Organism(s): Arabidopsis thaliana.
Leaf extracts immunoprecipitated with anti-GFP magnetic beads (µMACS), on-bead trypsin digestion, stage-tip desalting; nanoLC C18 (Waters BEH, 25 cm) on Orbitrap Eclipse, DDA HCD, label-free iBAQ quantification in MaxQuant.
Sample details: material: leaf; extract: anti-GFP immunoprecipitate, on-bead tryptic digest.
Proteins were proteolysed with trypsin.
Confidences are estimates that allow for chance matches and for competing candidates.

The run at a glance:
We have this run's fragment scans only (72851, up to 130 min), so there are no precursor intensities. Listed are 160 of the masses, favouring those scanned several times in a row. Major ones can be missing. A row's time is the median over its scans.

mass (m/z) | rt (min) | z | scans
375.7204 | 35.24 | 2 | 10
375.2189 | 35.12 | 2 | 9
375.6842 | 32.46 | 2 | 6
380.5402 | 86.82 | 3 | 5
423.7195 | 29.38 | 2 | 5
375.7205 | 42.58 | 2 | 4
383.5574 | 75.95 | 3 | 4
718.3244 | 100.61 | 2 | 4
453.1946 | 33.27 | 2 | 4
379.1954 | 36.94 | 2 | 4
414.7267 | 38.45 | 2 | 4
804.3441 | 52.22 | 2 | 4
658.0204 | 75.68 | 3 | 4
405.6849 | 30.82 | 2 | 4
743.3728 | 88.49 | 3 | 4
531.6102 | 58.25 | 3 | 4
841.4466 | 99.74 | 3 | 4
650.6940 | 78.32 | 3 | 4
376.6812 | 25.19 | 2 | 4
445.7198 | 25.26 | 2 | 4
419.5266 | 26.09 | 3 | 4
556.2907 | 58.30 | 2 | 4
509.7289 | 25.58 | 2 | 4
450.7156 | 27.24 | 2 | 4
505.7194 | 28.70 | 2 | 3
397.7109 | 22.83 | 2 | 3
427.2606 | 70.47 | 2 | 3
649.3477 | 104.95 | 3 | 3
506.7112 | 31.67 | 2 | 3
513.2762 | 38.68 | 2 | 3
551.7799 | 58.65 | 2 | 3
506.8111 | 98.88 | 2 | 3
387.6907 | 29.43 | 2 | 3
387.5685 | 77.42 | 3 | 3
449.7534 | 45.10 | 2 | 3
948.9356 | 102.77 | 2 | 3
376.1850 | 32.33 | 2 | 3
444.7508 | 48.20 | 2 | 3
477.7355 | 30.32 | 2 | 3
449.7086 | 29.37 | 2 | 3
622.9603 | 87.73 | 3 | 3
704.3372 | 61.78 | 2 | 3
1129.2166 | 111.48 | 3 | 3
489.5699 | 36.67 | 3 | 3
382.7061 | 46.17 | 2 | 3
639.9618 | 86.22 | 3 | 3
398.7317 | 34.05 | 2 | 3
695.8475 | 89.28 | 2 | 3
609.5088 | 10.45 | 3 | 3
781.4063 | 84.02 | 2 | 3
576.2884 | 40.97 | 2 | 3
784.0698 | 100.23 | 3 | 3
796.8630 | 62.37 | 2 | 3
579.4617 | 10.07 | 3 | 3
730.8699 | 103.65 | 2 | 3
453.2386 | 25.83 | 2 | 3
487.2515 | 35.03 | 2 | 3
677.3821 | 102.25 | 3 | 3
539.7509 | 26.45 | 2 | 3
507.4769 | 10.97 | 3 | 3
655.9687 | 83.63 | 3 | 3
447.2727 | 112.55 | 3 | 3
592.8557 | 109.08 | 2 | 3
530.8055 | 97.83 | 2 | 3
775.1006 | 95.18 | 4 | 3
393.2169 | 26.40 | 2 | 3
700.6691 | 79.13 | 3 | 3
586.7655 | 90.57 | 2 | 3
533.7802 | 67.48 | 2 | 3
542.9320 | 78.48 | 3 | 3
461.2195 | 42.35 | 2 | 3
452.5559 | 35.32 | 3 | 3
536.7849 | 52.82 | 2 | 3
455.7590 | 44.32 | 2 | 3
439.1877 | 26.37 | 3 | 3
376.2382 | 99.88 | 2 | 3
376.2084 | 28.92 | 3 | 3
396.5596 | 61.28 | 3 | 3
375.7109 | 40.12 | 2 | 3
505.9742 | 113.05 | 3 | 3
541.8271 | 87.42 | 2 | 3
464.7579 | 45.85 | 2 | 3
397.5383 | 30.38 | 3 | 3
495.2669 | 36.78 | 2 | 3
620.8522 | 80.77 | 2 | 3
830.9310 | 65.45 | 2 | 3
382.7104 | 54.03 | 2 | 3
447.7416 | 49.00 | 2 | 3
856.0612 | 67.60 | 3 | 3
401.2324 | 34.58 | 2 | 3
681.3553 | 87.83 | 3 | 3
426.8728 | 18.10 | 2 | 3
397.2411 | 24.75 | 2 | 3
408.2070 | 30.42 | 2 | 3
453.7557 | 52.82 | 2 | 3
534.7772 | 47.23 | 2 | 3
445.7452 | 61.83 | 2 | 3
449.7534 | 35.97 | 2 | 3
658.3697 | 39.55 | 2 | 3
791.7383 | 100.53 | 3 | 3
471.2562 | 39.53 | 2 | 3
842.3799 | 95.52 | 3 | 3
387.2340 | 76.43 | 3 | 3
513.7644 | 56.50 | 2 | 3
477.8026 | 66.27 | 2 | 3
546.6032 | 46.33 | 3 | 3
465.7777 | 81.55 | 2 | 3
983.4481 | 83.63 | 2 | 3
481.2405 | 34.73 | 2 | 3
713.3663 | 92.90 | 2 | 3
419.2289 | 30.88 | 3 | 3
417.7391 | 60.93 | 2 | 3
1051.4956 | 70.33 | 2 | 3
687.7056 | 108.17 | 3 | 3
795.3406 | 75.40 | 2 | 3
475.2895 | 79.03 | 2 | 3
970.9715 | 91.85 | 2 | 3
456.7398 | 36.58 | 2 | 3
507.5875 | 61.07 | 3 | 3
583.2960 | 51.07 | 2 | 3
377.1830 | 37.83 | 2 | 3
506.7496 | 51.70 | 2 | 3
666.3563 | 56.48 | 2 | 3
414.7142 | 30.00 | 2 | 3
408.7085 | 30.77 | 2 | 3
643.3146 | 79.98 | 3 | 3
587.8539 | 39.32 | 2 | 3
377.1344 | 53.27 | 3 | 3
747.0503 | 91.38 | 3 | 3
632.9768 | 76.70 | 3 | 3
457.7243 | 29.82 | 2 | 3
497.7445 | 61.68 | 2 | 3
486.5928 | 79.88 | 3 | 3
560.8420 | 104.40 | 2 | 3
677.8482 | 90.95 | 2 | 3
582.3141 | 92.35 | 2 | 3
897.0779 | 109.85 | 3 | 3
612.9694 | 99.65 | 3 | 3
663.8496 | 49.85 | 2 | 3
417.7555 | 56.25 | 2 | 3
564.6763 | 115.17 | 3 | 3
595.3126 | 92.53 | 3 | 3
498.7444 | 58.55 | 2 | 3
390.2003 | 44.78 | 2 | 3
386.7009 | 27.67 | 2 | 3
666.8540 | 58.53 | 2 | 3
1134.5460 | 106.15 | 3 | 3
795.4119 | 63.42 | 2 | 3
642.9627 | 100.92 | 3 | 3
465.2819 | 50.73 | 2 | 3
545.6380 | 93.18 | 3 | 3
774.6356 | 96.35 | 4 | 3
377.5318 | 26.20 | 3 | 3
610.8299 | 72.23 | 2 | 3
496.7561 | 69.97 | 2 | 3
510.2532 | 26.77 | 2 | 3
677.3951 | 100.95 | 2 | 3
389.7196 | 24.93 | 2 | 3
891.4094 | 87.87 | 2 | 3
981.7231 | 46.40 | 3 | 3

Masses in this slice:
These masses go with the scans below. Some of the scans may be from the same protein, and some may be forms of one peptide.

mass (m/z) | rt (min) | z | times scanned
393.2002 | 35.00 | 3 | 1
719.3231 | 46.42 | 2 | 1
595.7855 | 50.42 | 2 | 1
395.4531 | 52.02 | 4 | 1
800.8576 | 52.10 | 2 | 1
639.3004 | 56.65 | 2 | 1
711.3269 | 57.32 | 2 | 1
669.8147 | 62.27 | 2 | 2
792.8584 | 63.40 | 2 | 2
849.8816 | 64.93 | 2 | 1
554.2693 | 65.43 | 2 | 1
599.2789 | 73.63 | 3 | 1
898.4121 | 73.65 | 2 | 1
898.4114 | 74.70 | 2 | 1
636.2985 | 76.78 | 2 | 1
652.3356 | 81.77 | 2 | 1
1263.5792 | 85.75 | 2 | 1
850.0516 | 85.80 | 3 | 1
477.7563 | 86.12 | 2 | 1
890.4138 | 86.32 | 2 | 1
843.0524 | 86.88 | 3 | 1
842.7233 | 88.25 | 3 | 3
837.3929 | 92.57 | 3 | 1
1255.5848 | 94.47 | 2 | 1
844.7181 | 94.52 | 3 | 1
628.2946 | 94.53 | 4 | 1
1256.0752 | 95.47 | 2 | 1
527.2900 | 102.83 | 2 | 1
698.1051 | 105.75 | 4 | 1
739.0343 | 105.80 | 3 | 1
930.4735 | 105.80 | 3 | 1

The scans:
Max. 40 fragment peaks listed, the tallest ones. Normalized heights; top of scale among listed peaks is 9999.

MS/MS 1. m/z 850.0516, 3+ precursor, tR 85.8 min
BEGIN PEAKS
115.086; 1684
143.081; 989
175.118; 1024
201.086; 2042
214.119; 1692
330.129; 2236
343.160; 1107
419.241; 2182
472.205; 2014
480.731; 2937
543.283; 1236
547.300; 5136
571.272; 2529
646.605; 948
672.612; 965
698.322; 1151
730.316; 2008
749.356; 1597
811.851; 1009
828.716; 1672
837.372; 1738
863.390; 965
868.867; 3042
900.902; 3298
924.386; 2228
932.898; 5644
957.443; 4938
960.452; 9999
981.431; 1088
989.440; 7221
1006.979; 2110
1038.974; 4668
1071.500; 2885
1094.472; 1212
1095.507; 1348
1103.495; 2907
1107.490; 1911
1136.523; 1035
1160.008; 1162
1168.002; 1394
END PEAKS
Peak identities: no assignments
Match: unassigned

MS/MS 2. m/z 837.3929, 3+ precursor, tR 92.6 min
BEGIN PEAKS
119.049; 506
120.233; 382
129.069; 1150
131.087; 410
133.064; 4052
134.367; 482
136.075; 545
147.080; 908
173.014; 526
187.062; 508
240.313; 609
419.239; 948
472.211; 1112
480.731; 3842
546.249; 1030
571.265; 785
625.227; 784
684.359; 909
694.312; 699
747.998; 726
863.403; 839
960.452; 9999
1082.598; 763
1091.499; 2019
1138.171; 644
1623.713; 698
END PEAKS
Peak identities:
y3 +PFR 419.239
y7 863.403
y8 +P 960.452
y8++ 480.731
y9 +M 1091.499
y9++ 546.249
b5 472.211
b6 +V 571.265
b7 +L 684.359
immonium Y 136.075
Match: AAAEEVLQNYSGSVMPNSDQPFR [90%]

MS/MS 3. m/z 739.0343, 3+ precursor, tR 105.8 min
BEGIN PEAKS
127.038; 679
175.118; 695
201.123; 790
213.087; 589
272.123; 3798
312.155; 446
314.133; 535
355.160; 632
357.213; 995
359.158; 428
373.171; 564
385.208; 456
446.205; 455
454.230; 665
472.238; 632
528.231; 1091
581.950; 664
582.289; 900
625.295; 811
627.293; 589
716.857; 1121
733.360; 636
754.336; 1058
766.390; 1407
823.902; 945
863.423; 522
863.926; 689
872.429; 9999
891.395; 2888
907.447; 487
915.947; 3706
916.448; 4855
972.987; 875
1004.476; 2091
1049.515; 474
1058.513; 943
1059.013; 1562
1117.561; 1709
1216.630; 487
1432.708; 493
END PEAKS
Peak identities:
y1 +R 175.118
y5 625.295
y6 +E 754.336
y7 +H 891.395
y7++ 446.205
y8 +L 1004.476
y9 +L 1117.561
y10 +V 1216.630
y12 +TD 1432.708
y12++ 716.857
y13++ +V 766.390
y14++ +D 823.902
y15++ +P 872.429
y16++ +S 915.947
y19++ +GDL 1058.513
b3 +VGD 272.123
b4 +L 385.208
b5 +S 472.238
y15-H2O++ 863.423
y19-H2O++ 1049.515
b5-H2O 454.230
a4 357.213
p-NH3+++ 733.360
int. LS 201.123
int. PD 213.087
int. PDV 312.155
int. GDLS 373.171
int. PDVTD 528.231
int. PDVTDV 627.293
y15-H2O++ iso1 863.926
y16++ iso1 916.448
y19++ iso1 1059.013
Match: VGDLSPDVTDVLLHETFSDR [99%]

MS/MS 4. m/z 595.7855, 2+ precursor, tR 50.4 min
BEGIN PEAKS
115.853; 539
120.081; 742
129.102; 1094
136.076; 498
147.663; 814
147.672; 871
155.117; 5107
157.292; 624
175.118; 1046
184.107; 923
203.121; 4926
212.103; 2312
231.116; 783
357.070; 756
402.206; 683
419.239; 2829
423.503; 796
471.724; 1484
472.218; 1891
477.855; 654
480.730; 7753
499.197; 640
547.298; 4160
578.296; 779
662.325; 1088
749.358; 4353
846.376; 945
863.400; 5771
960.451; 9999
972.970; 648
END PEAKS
Compared with scan 2, this peptide measures about 1319.60 Da lighter. Shared peaks include that scan's y3, y7, y8 and y8++.
Peak identities:
y1 +R 175.118
y3 +PF 419.239
y4 +Q 547.298
y5 +D 662.325
y6 +S 749.358
y7 +N 863.400
y8 +P 960.451
y8++ 480.730
b2 +VM 231.116
y7-NH3 846.376
y8-H2O++ 471.724
y8-NH3++ 472.218
a2 203.121
int. PN-CO 184.107
int. PN 212.103
immonium F 120.081
Match: VMPNSDQPFR [99%]

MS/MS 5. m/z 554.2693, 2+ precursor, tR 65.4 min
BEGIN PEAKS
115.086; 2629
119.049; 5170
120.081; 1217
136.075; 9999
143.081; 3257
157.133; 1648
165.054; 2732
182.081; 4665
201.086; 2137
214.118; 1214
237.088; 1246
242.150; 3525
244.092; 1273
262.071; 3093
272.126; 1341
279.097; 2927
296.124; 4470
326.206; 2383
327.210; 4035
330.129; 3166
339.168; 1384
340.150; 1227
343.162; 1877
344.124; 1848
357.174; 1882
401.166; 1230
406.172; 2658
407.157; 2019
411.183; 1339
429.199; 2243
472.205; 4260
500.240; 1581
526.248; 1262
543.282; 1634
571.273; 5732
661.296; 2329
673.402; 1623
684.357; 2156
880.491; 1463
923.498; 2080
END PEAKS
Against scan 2, this peptide measures about 1402.63 Da lighter. Shared peaks include that scan's b5, b6 and b7.
Peak identities:
y1 +Y 182.081
y2 +N 296.124
b2 +AA 143.081
b3 +A 214.118
b4 +E 343.162
b5 +E 472.205
b6 +V 571.273
b7 +L 684.357
y2-NH3 279.097
y3-H2O 406.172
y3-NH3 407.157
a2 115.086
int. AE 201.086
int. LQ 242.150
int. AAE 272.126
int. AEE 330.129
int. AAEE 401.166
int. AEEV 429.199
immonium Y 136.075
Match: AAAEEVLQNY [99%]

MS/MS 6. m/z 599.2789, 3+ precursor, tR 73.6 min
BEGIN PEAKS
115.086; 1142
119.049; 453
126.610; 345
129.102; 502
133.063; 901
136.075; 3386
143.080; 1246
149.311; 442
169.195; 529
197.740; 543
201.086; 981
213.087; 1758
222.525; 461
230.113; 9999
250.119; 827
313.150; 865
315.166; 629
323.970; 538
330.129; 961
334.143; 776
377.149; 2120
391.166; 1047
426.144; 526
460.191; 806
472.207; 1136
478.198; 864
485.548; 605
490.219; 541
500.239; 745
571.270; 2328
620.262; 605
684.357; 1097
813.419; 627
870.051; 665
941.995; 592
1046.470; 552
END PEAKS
Compared with scan 5, the neutral mass is about 688.29 Da heavier. The peaks in common include scan 5's b2, b5, b6 and b7.
Peak identities:
y1 +N 133.063
y2 +P 230.113
y3 +M[Oxidation] 377.149
y6 +GSV 620.262
b2 +AA 143.080
b5 +AEE 472.207
b6 +V 571.270
b7 +L 684.357
y2-NH3 213.087
y3-CH4SO 313.150
a2 115.086
int. AE 201.086
int. AEE 330.129
int. SVM[Oxidation] 334.143
int. GSVM[Oxidation] 391.166
immonium Y 136.075
Match: AAAEEVLQNYSGSVM[Oxidation]PN [99%]

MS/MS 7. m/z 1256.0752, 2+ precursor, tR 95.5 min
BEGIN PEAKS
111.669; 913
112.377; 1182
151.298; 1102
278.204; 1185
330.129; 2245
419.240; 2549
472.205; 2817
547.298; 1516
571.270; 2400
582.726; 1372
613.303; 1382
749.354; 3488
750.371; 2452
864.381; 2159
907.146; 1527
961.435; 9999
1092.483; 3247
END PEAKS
Relative to scan 2, the neutral mass is about 0.98 Da heavier. The peaks in common include that scan's b5, b6 and y3. Shifted by that mass: scan 2's y7 to 864.381, y8 to 961.435, y9 to 1092.483.
Peak identities:
y3 +PFR 419.240
y4 +Q 547.298
y6 +SD 749.354
y7 +N[Deamidated] 864.381
y8 +P 961.435
y9 +M 1092.483
b5 472.205
b6 +V 571.270
int. AEE 330.129
Match: AAAEEVLQNYSGSVMPN[Deamidated]SDQPFR [90%]

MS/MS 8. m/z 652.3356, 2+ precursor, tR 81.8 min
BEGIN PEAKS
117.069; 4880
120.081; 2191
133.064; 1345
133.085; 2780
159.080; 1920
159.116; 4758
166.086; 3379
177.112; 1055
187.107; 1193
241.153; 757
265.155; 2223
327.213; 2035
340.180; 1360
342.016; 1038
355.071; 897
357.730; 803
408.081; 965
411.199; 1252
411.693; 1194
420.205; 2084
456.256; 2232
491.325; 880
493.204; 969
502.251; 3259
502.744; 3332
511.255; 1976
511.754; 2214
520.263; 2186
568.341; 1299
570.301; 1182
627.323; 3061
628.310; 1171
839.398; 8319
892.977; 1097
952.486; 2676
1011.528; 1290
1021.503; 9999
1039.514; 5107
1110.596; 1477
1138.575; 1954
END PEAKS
Peak identities:
y1 +F 166.086
y2 +V 265.155
b3 +RAV 327.213
b4 +E 456.256
b5 +N 570.301
b6 +G 627.323
b8 +PD 839.398
b8++ 420.205
b9 +L 952.486
b10 +S 1039.514
b10++ 520.263
b11 +V 1138.575
b8-H2O++ 411.199
b8-NH3++ 411.693
b10-H2O 1021.503
b10-H2O++ 511.255
b10-NH3++ 511.754
a10 1011.528
a11 1110.596
int. SV 187.107
immonium F 120.081
Match: RAVENGPDLSVF [99%]

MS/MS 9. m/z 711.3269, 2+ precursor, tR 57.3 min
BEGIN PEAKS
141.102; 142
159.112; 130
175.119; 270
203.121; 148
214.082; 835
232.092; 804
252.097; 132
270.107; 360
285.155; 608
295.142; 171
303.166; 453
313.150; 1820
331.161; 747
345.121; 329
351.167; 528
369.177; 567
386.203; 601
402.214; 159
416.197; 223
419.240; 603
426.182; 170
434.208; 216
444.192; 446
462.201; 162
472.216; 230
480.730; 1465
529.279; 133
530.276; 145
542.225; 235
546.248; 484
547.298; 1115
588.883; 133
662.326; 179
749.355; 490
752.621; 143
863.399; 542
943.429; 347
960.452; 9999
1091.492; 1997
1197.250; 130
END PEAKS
Relative to scan 4, this peptide measures about 231.08 Da heavier. Shared peaks include that scan's y1, y3, y4, y5, y6, y7, y8 and y8++. Moved by the same mass: scan 4's b2 to 462.201 (b5 here).
Peak identities:
y1 +R 175.119
y3 +PF 419.240
y4 +Q 547.298
y5 +D 662.326
y6 +S 749.355
y7 +N 863.399
y8 +P 960.452
y8++ 480.730
y9 +M 1091.492
y9++ 546.248
b3 +SGS 232.092
b4 +V 331.161
b5 +M 462.201
y3-NH3 402.214
y4-NH3 530.276
y8-NH3 943.429
y8-NH3++ 472.216
b3-H2O 214.082
b4-H2O 313.150
b5-H2O 444.192
a4 303.166
a5 434.208
Match: SGSVMPNSDQPFR [99%]

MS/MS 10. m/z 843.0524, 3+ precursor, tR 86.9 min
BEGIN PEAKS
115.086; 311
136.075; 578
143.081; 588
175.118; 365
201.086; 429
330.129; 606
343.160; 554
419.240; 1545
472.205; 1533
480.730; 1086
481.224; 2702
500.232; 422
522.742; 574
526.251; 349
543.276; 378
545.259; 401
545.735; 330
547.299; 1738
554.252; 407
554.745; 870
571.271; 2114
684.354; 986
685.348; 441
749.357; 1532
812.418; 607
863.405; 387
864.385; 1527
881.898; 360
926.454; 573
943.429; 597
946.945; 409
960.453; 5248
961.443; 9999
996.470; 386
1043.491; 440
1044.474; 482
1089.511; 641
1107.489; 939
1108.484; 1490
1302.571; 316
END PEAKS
Compared with scan 7, this peptide measures about 16.00 Da heavier. The peaks in common include that scan's b5, b6, y3, y4, y6, y7 and y8. Shifted by that mass: that scan's y9 to 1108.484.
Peak identities:
y1 +R 175.118
y3 +PF 419.240
y4 +Q 547.299
y6 +SD 749.357
y7 +N[Deamidated] 864.385
y8 +P 961.443
y8++ 481.224
y9 +M[Oxidation] 1108.484
y9++ 554.745
b2 +AA 143.081
b4 +AE 343.160
b5 +E 472.205
b6 +V 571.271
b7 +L 684.354
b8 +Q 812.418
b9 +N 926.454
b10 +Y 1089.511
y8-H2O 943.429
y9-CH4SO 1044.474
y9-CH4SO++ 522.742
y9-H2O++ 545.735
b13-H2O 1302.571
a2 115.086
a6 543.276
int. AE 201.086
int. AEE 330.129
immonium Y 136.075
Match: AAAEEVLQNYSGSVM[Oxidation]PN[Deamidated]SDQPFR [90%]

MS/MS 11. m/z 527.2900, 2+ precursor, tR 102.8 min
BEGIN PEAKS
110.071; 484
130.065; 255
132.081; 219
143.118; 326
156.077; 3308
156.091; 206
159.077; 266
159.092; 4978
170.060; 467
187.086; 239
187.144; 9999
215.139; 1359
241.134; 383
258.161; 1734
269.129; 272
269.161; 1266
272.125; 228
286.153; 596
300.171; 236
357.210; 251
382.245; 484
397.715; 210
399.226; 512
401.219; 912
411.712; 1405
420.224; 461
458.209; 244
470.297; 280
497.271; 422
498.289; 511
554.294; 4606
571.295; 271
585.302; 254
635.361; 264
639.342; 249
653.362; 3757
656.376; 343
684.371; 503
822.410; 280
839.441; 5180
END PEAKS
Peak identities:
y1 +H 156.077
y2 +L 269.161
y3 +L 382.245
y4 +D 497.271
y5 +G 554.294
y6 +V 653.362
y7 +W 839.441
y7++ 420.224
b2 +TL 215.139
b3 +W 401.219
a2 187.144
int. WV-CO 258.161
int. VGD 272.125
int. WV 286.153
int. LW 300.171
int. GDLL 399.226
immonium H 110.071
immonium W 159.092
Match: TLWVGDLLH [99%]

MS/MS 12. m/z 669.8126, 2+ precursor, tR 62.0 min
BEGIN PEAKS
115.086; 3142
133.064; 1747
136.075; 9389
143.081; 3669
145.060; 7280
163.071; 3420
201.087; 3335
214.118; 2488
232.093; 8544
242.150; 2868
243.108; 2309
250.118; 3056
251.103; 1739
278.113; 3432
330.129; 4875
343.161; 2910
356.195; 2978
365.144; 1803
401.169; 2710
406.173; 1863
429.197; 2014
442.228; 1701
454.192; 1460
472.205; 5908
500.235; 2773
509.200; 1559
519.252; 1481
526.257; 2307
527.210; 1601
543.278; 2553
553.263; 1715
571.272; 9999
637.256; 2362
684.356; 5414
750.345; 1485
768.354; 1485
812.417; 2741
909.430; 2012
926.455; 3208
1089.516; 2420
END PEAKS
Compared with scan 5, this peptide measures about 231.09 Da heavier. The peaks in common include scan 5's b2, b3, b4, b5, b6 and b7. Moved by the same mass: that scan's y2 to 527.210 (y5 here).
Peak identities:
y2 +GS 163.071
y5 +NYS 527.210
y7 +LQ 768.354
b2 +AA 143.081
b3 +A 214.118
b4 +E 343.161
b5 +E 472.205
b6 +V 571.272
b7 +L 684.356
b8 +Q 812.417
b9 +N 926.455
b10 +Y 1089.516
y2-H2O 145.060
y3-H2O 232.093
y5-H2O 509.200
y6-H2O 637.256
y7-H2O 750.345
b5-H2O 454.192
b6-H2O 553.263
b9-NH3 909.430
a2 115.086
a6 543.278
int. AE 201.087
int. LQ 242.150
int. QN 243.108
int. NY-CO 250.118
int. YS 251.103
int. NY 278.113
int. AEE 330.129
int. LQN 356.195
int. NYS 365.144
int. AAEE 401.169
int. QNY 406.173
int. AEEV 429.197
int. LQNY 519.252
immonium Y 136.075
Match: AAAEEVLQNYSGS [99%]

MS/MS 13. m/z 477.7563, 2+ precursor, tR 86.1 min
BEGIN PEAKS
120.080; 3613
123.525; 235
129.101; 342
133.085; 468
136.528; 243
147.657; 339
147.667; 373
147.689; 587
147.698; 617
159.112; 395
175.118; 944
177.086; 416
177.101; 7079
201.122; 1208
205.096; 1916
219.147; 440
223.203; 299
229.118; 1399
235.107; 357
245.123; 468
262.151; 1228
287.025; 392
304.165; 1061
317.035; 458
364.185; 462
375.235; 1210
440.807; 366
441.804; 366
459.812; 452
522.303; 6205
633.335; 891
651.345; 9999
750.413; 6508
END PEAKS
Peak identities:
y1 +R 175.118
y2 +S 262.151
y3 +L 375.235
y4 +F 522.303
y5 +E 651.345
y6 +V 750.413
b2 +GF 205.096
b3 +V 304.165
y2-NH3 245.123
y5-H2O 633.335
a2 177.101
int. LS 201.122
int. VE 229.118
immonium F 120.080
Match: GFVEFLSR [99%]

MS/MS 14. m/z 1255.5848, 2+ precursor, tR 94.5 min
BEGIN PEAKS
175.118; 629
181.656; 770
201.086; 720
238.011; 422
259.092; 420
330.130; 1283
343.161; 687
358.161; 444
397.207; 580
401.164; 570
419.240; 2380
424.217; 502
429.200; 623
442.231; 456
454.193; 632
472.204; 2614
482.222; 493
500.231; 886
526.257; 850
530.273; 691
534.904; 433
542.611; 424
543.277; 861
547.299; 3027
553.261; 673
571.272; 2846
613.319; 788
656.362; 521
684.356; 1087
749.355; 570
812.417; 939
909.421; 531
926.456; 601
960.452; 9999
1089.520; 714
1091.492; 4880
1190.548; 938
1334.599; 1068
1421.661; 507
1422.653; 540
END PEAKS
Same neutral mass as scan 2, at another charge, but 2 min later. Recurring here: that scan's b5, b6, b7, y3, y8 and y9.
Peak identities:
y1 +R 175.118
y3 +PF 419.240
y4 +Q 547.299
y6 +SD 749.355
y8 +PN 960.452
y9 +M 1091.492
b4 343.161
b5 +E 472.204
b6 +V 571.272
b7 +L 684.356
b8 +Q 812.417
b9 +N 926.456
b10 +Y 1089.520
y4-NH3 530.273
b5-H2O 454.193
b6-H2O 553.261
a6 543.277
a7 656.362
int. AE 201.086
int. EE 259.092
int. AEE 330.130
int. EEV 358.161
int. AAEE 401.164
int. AEEV 429.200
Match: AAAEEVLQNYSGSVMPNSDQPFR [99%]

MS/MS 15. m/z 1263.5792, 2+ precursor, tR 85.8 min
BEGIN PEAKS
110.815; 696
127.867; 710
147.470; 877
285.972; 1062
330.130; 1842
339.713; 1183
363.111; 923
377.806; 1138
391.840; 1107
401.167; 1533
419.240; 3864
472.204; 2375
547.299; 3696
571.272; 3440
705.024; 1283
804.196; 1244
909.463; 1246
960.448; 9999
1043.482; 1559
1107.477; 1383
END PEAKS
Compared with scan 10, this peptide measures about 0.99 Da lighter. Shared peaks include that scan's b5, b6, y3 and y4. Shifted by that mass: that scan's y8 to 960.448.
Peak identities:
y3 +PFR 419.240
y4 +Q 547.299
y8 960.448
b5 472.204
b6 +V 571.272
int. AEE 330.130
int. AAEE 401.167
Match: AAAEEVLQNYSGSVM[Oxidation]PNSDQPFR [90%]

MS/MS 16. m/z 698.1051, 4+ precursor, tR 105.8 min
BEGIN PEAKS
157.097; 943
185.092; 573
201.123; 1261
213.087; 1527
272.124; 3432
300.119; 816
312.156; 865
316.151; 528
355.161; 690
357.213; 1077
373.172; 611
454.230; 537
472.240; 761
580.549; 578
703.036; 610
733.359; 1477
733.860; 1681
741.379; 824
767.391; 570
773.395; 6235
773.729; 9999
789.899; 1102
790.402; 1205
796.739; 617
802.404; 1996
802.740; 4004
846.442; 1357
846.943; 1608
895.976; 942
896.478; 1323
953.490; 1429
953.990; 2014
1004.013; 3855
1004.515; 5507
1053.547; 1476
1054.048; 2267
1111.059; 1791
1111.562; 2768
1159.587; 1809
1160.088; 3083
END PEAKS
Compared with scan 3, this peptide measures about 574.31 Da heavier. The peaks in common include scan 3's b3 and b5. Moved by the same mass, divided by the ion's charge: scan 3's y7++ to 733.359 (y12++ here), y12++ to 1004.013 (y17++ here), y13++ to 1053.547 (y18++ here), y14++ to 1111.059 (y19++ here), y15++ to 1159.587 (y20++ here).
Peak identities:
y12++ 733.359
y13++ +L 789.899
y15++ +VL 895.976
y16++ +D 953.490
y17++ +T 1004.013
y18++ +V 1053.547
y19++ +D 1111.059
y20++ +P 1159.587
y20+++ 773.395
y21+++ +S 802.404
b2 +VG 157.097
b3 +D 272.124
b5 +LS 472.240
b5-H2O 454.230
int. SPD 300.119
int. PDV 312.156
int. DLS 316.151
int. GDLS 373.172
y12++ iso1 733.860
y20+++ iso1 773.729
y13++ iso1 790.402
y21+++ iso1 802.740
y15++ iso1 896.478
y16++ iso1 953.990
y17++ iso1 1004.515
y18++ iso1 1054.048
y19++ iso1 1111.562
y20++ iso1 1160.088
Match: VGDLSPDVTDVLLHETFSDRYPSVK [99%]

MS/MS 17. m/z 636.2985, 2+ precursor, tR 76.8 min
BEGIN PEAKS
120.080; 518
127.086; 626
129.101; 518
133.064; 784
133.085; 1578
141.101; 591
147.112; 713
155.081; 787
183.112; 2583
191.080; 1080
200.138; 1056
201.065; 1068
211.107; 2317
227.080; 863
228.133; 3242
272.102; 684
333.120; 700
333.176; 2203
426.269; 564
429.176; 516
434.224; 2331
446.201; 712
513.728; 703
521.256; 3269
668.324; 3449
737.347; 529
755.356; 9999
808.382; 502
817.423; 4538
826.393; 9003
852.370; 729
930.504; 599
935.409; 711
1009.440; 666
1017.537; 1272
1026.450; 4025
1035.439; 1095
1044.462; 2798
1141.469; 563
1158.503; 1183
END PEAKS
Peak identities:
y1 +K 147.112
y3 +GE 333.176
y4 +T 434.224
y5 +S 521.256
y6 +F 668.324
y7 +S 755.356
y8 +A 826.393
y9 +W[Dioxidation] 1044.462
y10 +N 1158.503
b2 +IN 228.133
b3 +W[Dioxidation] 446.201
y1-H2O 129.101
y7-H2O 737.347
y8-H2O 808.382
y9-H2O 1026.450
y9-H2O++ 513.728
y10-NH3 1141.469
b2-NH3 211.107
b3-NH3 429.176
a2 200.138
int. NW[Dioxidation] 333.120
immonium F 120.080
Match: INW[Dioxidation]ASFSTGEK [75%]; else LNW[Dioxidation]ASFSTGEK [15%]

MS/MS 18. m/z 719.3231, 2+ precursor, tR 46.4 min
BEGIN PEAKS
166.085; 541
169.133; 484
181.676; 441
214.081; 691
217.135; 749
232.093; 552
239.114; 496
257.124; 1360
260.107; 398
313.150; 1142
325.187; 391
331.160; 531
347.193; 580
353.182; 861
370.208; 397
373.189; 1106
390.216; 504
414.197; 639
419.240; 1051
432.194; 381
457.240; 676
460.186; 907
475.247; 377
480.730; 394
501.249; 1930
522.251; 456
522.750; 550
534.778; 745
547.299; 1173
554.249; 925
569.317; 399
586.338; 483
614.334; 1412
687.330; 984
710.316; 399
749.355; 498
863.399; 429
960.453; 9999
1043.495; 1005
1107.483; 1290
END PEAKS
Against scan 9, this peptide measures about 15.99 Da heavier. Recurring here: scan 9's b3, b4, y3, y4, y6, y7, y8 and y8++. Shifted by that mass, divided by the ion's charge: scan 9's y9 to 1107.483, y9++ to 554.249.
Peak identities:
y3 +PFR 419.240
y4 +Q 547.299
y6 +SD 749.355
y7 +N 863.399
y8 +P 960.453
y8++ 480.730
y9 +M[Oxidation] 1107.483
y9++ 554.249
b3 +SGS 232.093
b4 +V 331.160
y9-CH4SO 1043.495
y9-CH4SO++ 522.251
b3-H2O 214.081
b4-H2O 313.150
b5-CH4SO 414.197
b5-H2O 460.186
p-H2O++ 710.316
int. QPF 373.189
y9-CH4SO++ iso1 522.750
Match: SGSVM[Oxidation]PNSDQPFR [99%]

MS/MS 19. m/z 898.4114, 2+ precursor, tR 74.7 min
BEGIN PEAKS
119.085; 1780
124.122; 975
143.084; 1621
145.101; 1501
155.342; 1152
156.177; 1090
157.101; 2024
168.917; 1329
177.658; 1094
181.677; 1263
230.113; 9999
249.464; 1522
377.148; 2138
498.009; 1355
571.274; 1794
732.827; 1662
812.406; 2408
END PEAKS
Same neutral mass as scan 6, at another charge. Shared peaks include scan 6's b2, b6, y2 and y3.
Peak identities:
y2 +PN 230.113
y3 +M[Oxidation] 377.148
b2 +AA 143.084
b6 571.274
b8 +LQ 812.406
Match: AAAEEVLQNYSGSVM[Oxidation]PN [90%]

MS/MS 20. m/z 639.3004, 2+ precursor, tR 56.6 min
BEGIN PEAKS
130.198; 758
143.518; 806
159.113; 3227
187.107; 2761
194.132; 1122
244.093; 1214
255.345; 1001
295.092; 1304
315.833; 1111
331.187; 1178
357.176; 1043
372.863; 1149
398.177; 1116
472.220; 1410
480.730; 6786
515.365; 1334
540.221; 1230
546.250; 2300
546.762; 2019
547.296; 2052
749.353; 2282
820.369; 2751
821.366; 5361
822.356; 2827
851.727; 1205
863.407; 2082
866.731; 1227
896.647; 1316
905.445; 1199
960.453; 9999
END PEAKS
Relative to scan 4, the neutral mass is about 87.03 Da heavier. The peaks in common include scan 4's y4, y6, y7, y8 and y8++.
Peak identities:
y4 547.296
y6 +SD 749.353
y7 +N 863.407
y8 +P 960.453
y8++ 480.730
y9++ +M 546.250
b2 +SV 187.107
y8-NH3++ 472.220
a2 159.113
int. DQ 244.093
Match: SVMPNSDQPFR [99%]

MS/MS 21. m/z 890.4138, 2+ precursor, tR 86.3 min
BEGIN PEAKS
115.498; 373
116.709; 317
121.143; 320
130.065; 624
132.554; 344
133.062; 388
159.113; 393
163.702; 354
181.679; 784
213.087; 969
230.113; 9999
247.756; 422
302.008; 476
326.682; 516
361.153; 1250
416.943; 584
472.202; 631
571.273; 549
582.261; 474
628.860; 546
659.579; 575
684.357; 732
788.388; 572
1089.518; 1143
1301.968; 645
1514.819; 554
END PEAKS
Against scan 19, the neutral mass is about 16.00 Da lighter. The peaks in common include that scan's b6 and y2. Shifted by that mass: scan 19's y3 to 361.153.
Peak identities:
y1 +N 133.062
y2 +P 230.113
y3 +M 361.153
b5 472.202
b6 +V 571.273
b7 +L 684.357
b10 +QNY 1089.518
y2-NH3 213.087
Match: AAAEEVLQNYSGSVMPN [90%]

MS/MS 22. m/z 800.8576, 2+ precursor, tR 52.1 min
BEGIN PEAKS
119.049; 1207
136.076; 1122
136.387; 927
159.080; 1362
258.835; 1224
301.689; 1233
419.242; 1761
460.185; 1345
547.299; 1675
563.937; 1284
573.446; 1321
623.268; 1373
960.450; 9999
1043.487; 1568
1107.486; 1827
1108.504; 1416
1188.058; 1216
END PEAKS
Compared with scan 18, the neutral mass is about 163.07 Da heavier. Shared peaks include scan 18's y3, y4, y8 and y9.
Peak identities:
y3 +PFR 419.242
y4 +Q 547.299
y8 960.450
y9 +M[Oxidation] 1107.486
y9-CH4SO 1043.487
immonium Y 136.076
Match: YSGSVM[Oxidation]PNSDQPFR [90%]

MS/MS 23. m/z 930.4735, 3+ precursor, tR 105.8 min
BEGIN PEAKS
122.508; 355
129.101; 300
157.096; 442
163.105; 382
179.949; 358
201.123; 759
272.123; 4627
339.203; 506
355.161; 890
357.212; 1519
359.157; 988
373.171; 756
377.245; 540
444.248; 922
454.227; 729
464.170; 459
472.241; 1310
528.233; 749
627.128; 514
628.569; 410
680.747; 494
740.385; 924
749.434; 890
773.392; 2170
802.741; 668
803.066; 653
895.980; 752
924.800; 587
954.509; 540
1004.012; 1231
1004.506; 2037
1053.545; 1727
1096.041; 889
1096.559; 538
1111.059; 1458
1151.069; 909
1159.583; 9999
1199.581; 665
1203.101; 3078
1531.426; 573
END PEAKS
The same neutral mass as scan 16, in a different charge state and at about the same time. Recurring here: that scan's b2, b3, b5, y15++, y17++, y18++, y19++ and y20++.
Peak identities:
y6 749.434
y15++ 895.980
y17++ +TD 1004.012
y18++ +V 1053.545
y19++ +D 1111.059
y20++ +P 1159.583
y21++ +S 1203.101
b2 +VG 157.096
b3 +D 272.123
b5 +LS 472.241
y20-NH3++ 1151.069
b5-H2O 454.227
a2 129.101
a5 444.248
p-NH3+++ 924.800
int. LS 201.123
int. GDLS 373.171
int. PDVTD 528.233
y17++ iso1 1004.506
Match: VGDLSPDVTDVLLHETFSDRYPSVK [90%]

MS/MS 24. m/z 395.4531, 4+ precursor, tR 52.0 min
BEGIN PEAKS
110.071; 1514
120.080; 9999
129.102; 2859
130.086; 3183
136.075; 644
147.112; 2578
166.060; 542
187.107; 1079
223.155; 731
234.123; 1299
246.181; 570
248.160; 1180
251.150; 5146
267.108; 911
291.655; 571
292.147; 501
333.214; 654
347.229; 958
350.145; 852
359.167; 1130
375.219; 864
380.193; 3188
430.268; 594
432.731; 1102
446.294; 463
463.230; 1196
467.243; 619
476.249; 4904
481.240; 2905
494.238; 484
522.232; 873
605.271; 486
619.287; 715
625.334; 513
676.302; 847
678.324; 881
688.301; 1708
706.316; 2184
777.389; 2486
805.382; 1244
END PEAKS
Peak identities:
y1 +K 147.112
y2 +V 246.181
y3 +S 333.214
y4 +P 430.268
y6++ +RY 375.219
y7++ +D 432.731
y8++ +S 476.249
b2 +LH 251.150
b3 +E 380.193
b4 +T 481.240
y1-H2O 129.102
y1-NH3 130.086
y8-H2O++ 467.243
b4-H2O 463.230
a2 223.155
int. SV 187.107
int. HE 267.108
int. SDR 359.167
int. SDRY 522.232
immonium H 110.071
immonium F 120.080
immonium Y 136.075
Match: LHETFSDRYPSVK [99%]

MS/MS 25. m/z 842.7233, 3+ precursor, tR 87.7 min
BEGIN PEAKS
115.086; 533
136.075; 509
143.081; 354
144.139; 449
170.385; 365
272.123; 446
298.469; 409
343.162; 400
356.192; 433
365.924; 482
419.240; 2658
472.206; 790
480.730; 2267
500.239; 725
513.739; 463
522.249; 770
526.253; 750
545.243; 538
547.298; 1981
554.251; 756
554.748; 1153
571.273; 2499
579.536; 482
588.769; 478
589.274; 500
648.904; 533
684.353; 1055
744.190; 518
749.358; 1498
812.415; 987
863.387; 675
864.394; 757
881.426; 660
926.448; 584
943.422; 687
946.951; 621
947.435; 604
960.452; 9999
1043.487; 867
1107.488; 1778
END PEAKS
The same neutral mass as scan 15, in a different charge state, but 2 min later. The peaks in common include that scan's b5, b6, y3, y4 and y8.
Peak identities:
y3 +PFR 419.240
y4 +Q 547.298
y6 +SD 749.358
y8 +PN 960.452
y8++ 480.730
y9 +M[Oxidation] 1107.488
y9++ 554.251
b2 +AA 143.081
b4 +AE 343.162
b5 +E 472.206
b6 +V 571.273
b7 +L 684.353
b8 +Q 812.415
b9 +N 926.448
y8-NH3 943.422
y9-CH4SO 1043.487
y9-CH4SO++ 522.249
y9-H2O++ 545.243
a2 115.086
int. AAE 272.123
int. LQN 356.192
immonium Y 136.075
Match: AAAEEVLQNYSGSVM[Oxidation]PNSDQPFR [99%]

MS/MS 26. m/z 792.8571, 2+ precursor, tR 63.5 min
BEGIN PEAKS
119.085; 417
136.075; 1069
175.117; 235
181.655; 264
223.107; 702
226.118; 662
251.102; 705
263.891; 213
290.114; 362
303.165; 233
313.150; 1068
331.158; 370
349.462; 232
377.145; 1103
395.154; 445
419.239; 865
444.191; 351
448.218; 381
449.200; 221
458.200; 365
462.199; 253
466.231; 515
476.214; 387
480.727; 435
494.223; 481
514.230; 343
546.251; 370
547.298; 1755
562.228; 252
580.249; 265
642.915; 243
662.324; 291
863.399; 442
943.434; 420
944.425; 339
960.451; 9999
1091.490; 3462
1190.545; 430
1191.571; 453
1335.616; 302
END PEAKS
Against scan 22, the neutral mass is about 16.00 Da lighter. The peaks in common include scan 22's y3, y4 and y8. Moved by the same mass: scan 22's y9 to 1091.490.
Peak identities:
y1 +R 175.117
y3 +PF 419.239
y4 +Q 547.298
y5 +D 662.324
y7 +NS 863.399
y8 +P 960.451
y8++ 480.727
y9 +M 1091.490
y9++ 546.251
b2 +YS 251.102
b4 +GS 395.154
b5 +V 494.223
b3-H2O 290.114
b4-H2O 377.145
b5-H2O 476.214
a2 223.107
a5 466.231
int. QP 226.118
int. SGSV 331.158
immonium Y 136.075
Match: YSGSVMPNSDQPFR [99%]

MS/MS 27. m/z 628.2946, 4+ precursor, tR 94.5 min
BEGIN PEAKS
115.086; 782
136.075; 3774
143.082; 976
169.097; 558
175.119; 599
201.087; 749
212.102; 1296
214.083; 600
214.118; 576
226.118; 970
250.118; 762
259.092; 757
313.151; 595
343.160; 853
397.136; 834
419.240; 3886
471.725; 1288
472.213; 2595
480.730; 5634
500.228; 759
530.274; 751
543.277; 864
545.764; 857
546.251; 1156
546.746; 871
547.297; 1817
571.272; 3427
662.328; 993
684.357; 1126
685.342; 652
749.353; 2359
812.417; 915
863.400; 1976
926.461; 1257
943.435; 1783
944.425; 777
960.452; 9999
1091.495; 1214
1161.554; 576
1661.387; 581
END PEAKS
The same neutral mass as scan 14, in a different charge state and at about the same time. Shared peaks include that scan's b8, b9, y1, y3, y4, y6, y8 and y9.
Peak identities:
y1 +R 175.119
y3 +PF 419.240
y4 +Q 547.297
y5 +D 662.328
y6 +S 749.353
y7 +N 863.400
y8 +P 960.452
y8++ 480.730
y9 +M 1091.495
y9++ 546.251
b2 +AA 143.082
b3 +A 214.118
b4 +E 343.160
b6 +EV 571.272
b7 +L 684.357
b8 +Q 812.417
b9 +N 926.461
y4-NH3 530.274
y8-NH3 943.435
y8-H2O++ 471.725
y8-NH3++ 472.213
a2 115.086
a6 543.277
int. AE 201.087
int. PN 212.102
int. QP 226.118
int. EE 259.092
immonium Y 136.075
Match: AAAEEVLQNYSGSVMPNSDQPFR [99%]

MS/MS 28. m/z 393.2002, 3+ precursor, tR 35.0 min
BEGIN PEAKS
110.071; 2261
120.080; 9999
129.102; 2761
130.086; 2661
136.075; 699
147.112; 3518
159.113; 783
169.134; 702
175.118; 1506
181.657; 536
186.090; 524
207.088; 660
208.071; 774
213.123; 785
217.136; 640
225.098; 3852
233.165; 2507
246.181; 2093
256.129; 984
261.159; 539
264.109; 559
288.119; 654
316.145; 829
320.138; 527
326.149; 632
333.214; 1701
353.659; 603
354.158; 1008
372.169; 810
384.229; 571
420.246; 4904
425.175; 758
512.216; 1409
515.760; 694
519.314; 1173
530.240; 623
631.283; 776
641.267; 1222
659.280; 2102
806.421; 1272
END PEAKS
Peak identities:
y1 +K 147.112
y2 +V 246.181
y3 +S 333.214
y4 +S 420.246
y5 +V 519.314
y8 +TGE 806.421
y10++ +SH 515.760
b3 +FSH 372.169
b5 +TG 530.240
b6 +E 659.280
y1-H2O 129.102
y1-NH3 130.086
b3-H2O 354.158
b5-H2O 512.216
b6-H2O 641.267
a6 631.283
int. SH-H2O 207.088
int. SH 225.098
int. TGE 288.119
int. SHT 326.149
int. HTGE 425.175
immonium H 110.071
immonium F 120.080
Match: FSHTGEVSSVK [99%]

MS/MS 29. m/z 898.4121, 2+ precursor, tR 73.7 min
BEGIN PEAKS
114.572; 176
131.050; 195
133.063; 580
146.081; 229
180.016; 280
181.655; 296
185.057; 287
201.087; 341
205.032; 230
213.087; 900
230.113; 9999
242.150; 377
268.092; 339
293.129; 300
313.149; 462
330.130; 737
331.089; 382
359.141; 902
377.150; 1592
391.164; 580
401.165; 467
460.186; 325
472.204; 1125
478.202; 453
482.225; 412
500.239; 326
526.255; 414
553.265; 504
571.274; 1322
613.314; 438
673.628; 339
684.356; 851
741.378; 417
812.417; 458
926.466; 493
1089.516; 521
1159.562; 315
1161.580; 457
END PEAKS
The same precursor as scan 19. Shared peaks include scan 19's b6, b8, y2 and y3.
Peak identities:
y1 +N 133.063
y2 +P 230.113
y3 +M[Oxidation] 377.150
b5 472.204
b6 +V 571.274
b7 +L 684.356
b8 +Q 812.417
b9 +N 926.466
b10 +Y 1089.516
y2-NH3 213.087
y3-CH4SO 313.149
y3-H2O 359.141
b6-H2O 553.265
int. AE 201.087
int. LQ 242.150
int. AEE 330.130
int. GSVM[Oxidation] 391.164
int. AAEE 401.165
Match: AAAEEVLQNYSGSVM[Oxidation]PN [99%]

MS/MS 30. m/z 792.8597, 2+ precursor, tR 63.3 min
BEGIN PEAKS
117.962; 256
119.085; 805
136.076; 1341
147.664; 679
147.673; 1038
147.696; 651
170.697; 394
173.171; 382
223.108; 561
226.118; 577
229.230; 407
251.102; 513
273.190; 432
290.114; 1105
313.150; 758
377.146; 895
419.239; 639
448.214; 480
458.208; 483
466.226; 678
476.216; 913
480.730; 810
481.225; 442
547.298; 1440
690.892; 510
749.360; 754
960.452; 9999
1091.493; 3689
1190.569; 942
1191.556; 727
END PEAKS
The same precursor as scan 26 and at about the same time. Recurring here: that scan's b2, y3, y4, y8, y8++ and y9.
Peak identities:
y3 +PFR 419.239
y4 +Q 547.298
y6 +SD 749.360
y8 +PN 960.452
y8++ 480.730
y9 +M 1091.493
y10 +V 1190.569
b2 +YS 251.102
b3-H2O 290.114
b4-H2O 377.146
b5-H2O 476.216
a2 223.108
int. QP 226.118
immonium Y 136.076
Match: YSGSVMPNSDQPFR [99%]

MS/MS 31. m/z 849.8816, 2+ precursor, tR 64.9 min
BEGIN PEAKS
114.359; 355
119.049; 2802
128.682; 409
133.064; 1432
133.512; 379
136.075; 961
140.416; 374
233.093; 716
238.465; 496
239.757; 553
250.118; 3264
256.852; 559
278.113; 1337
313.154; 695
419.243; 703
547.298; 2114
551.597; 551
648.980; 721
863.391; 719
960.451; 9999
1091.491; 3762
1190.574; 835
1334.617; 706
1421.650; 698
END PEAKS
Compared with scan 30, this peptide measures about 114.04 Da heavier. Shared peaks include that scan's y3, y4, y8, y9 and y10. Shifted by that mass: that scan's y6 to 863.391 (y7 here).
Peak identities:
y3 +PFR 419.243
y4 +Q 547.298
y7 +NSD 863.391
y8 +P 960.451
y9 +M 1091.491
y10 +V 1190.574
y12 +GS 1334.617
y13 +S 1421.650
b2 +NY 278.113
a2 250.118
immonium Y 136.075
Match: NYSGSVMPNSDQPFR [99%]

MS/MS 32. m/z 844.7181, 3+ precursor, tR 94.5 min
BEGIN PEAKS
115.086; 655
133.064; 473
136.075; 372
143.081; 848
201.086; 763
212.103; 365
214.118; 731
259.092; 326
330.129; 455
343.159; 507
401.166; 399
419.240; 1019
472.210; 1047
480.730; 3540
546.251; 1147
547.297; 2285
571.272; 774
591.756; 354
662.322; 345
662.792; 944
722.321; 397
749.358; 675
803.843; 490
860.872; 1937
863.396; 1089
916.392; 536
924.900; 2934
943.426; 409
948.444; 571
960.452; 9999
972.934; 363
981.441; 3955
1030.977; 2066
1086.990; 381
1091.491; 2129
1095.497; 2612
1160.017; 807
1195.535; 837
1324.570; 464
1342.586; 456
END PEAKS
Peak identities: no assignments
Match: no peptide assigned

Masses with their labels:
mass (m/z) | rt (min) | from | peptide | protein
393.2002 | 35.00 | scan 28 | FSHTGEVSSVK | RBP47B
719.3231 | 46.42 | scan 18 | SGSVM[Oxidation]PNSDQPFR | RBP47B
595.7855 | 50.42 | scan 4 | VMPNSDQPFR | RBP47B
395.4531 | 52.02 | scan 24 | LHETFSDRYPSVK | RBP47B
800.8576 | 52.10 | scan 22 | YSGSVM[Oxidation]PNSDQPFR | RBP47B
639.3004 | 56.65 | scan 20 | SVMPNSDQPFR | RBP47B
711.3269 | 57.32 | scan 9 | SGSVMPNSDQPFR | RBP47B
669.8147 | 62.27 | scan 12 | AAAEEVLQNYSGS | RBP47B
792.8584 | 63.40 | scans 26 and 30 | YSGSVMPNSDQPFR | RBP47B
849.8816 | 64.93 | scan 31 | NYSGSVMPNSDQPFR | RBP47B
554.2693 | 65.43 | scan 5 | AAAEEVLQNY | RBP47B
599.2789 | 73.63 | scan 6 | AAAEEVLQNYSGSVM[Oxidation]PN | RBP47B
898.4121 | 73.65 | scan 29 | AAAEEVLQNYSGSVM[Oxidation]PN | RBP47B
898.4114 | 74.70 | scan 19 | AAAEEVLQNYSGSVM[Oxidation]PN | RBP47B
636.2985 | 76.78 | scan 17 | INW[Dioxidation]ASFSTGEK (I or L uncertain) | RBP47B (or a close relative)
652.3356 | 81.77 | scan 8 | RAVENGPDLSVF | RBP47B
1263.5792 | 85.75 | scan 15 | AAAEEVLQNYSGSVM[Oxidation]PNSDQPFR | RBP47B
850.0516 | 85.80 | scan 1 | unknown | -
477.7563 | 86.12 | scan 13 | GFVEFLSR | RBP47B (or a close relative)
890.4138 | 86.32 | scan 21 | AAAEEVLQNYSGSVMPN | RBP47B
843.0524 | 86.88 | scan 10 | AAAEEVLQNYSGSVM[Oxidation]PN[Deamidated]SDQPFR | RBP47B
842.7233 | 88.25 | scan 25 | AAAEEVLQNYSGSVM[Oxidation]PNSDQPFR | RBP47B
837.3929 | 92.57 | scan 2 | AAAEEVLQNYSGSVMPNSDQPFR | RBP47B
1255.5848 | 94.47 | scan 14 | AAAEEVLQNYSGSVMPNSDQPFR | RBP47B
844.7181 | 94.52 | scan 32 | unknown | -
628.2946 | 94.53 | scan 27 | AAAEEVLQNYSGSVMPNSDQPFR | RBP47B
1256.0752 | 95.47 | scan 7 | AAAEEVLQNYSGSVMPN[Deamidated]SDQPFR | RBP47B
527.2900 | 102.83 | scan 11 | TLWVGDLLH | RBP47B (or a close relative)
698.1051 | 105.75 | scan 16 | VGDLSPDVTDVLLHETFSDRYPSVK | RBP47B
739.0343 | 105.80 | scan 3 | VGDLSPDVTDVLLHETFSDR | RBP47B
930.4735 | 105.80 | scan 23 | VGDLSPDVTDVLLHETFSDRYPSVK | RBP47B

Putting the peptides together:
- Scans 2, 3, 4, 5, 6, 7, 8, 9, 10, 11, 12, 13, 14, 15, 16, 17, 18, 19, 20, 21, 22, 23, 24, 25, 26, 27, 28, 29, 30 and 31: 17 peptides of Polyadenylate-binding protein RBP47B (RBP47B, Q0WW84). These scans cover residues 109-117, 128-138 and 152-230 of its 435 residues. 3 of the peptides could also come from a close relative.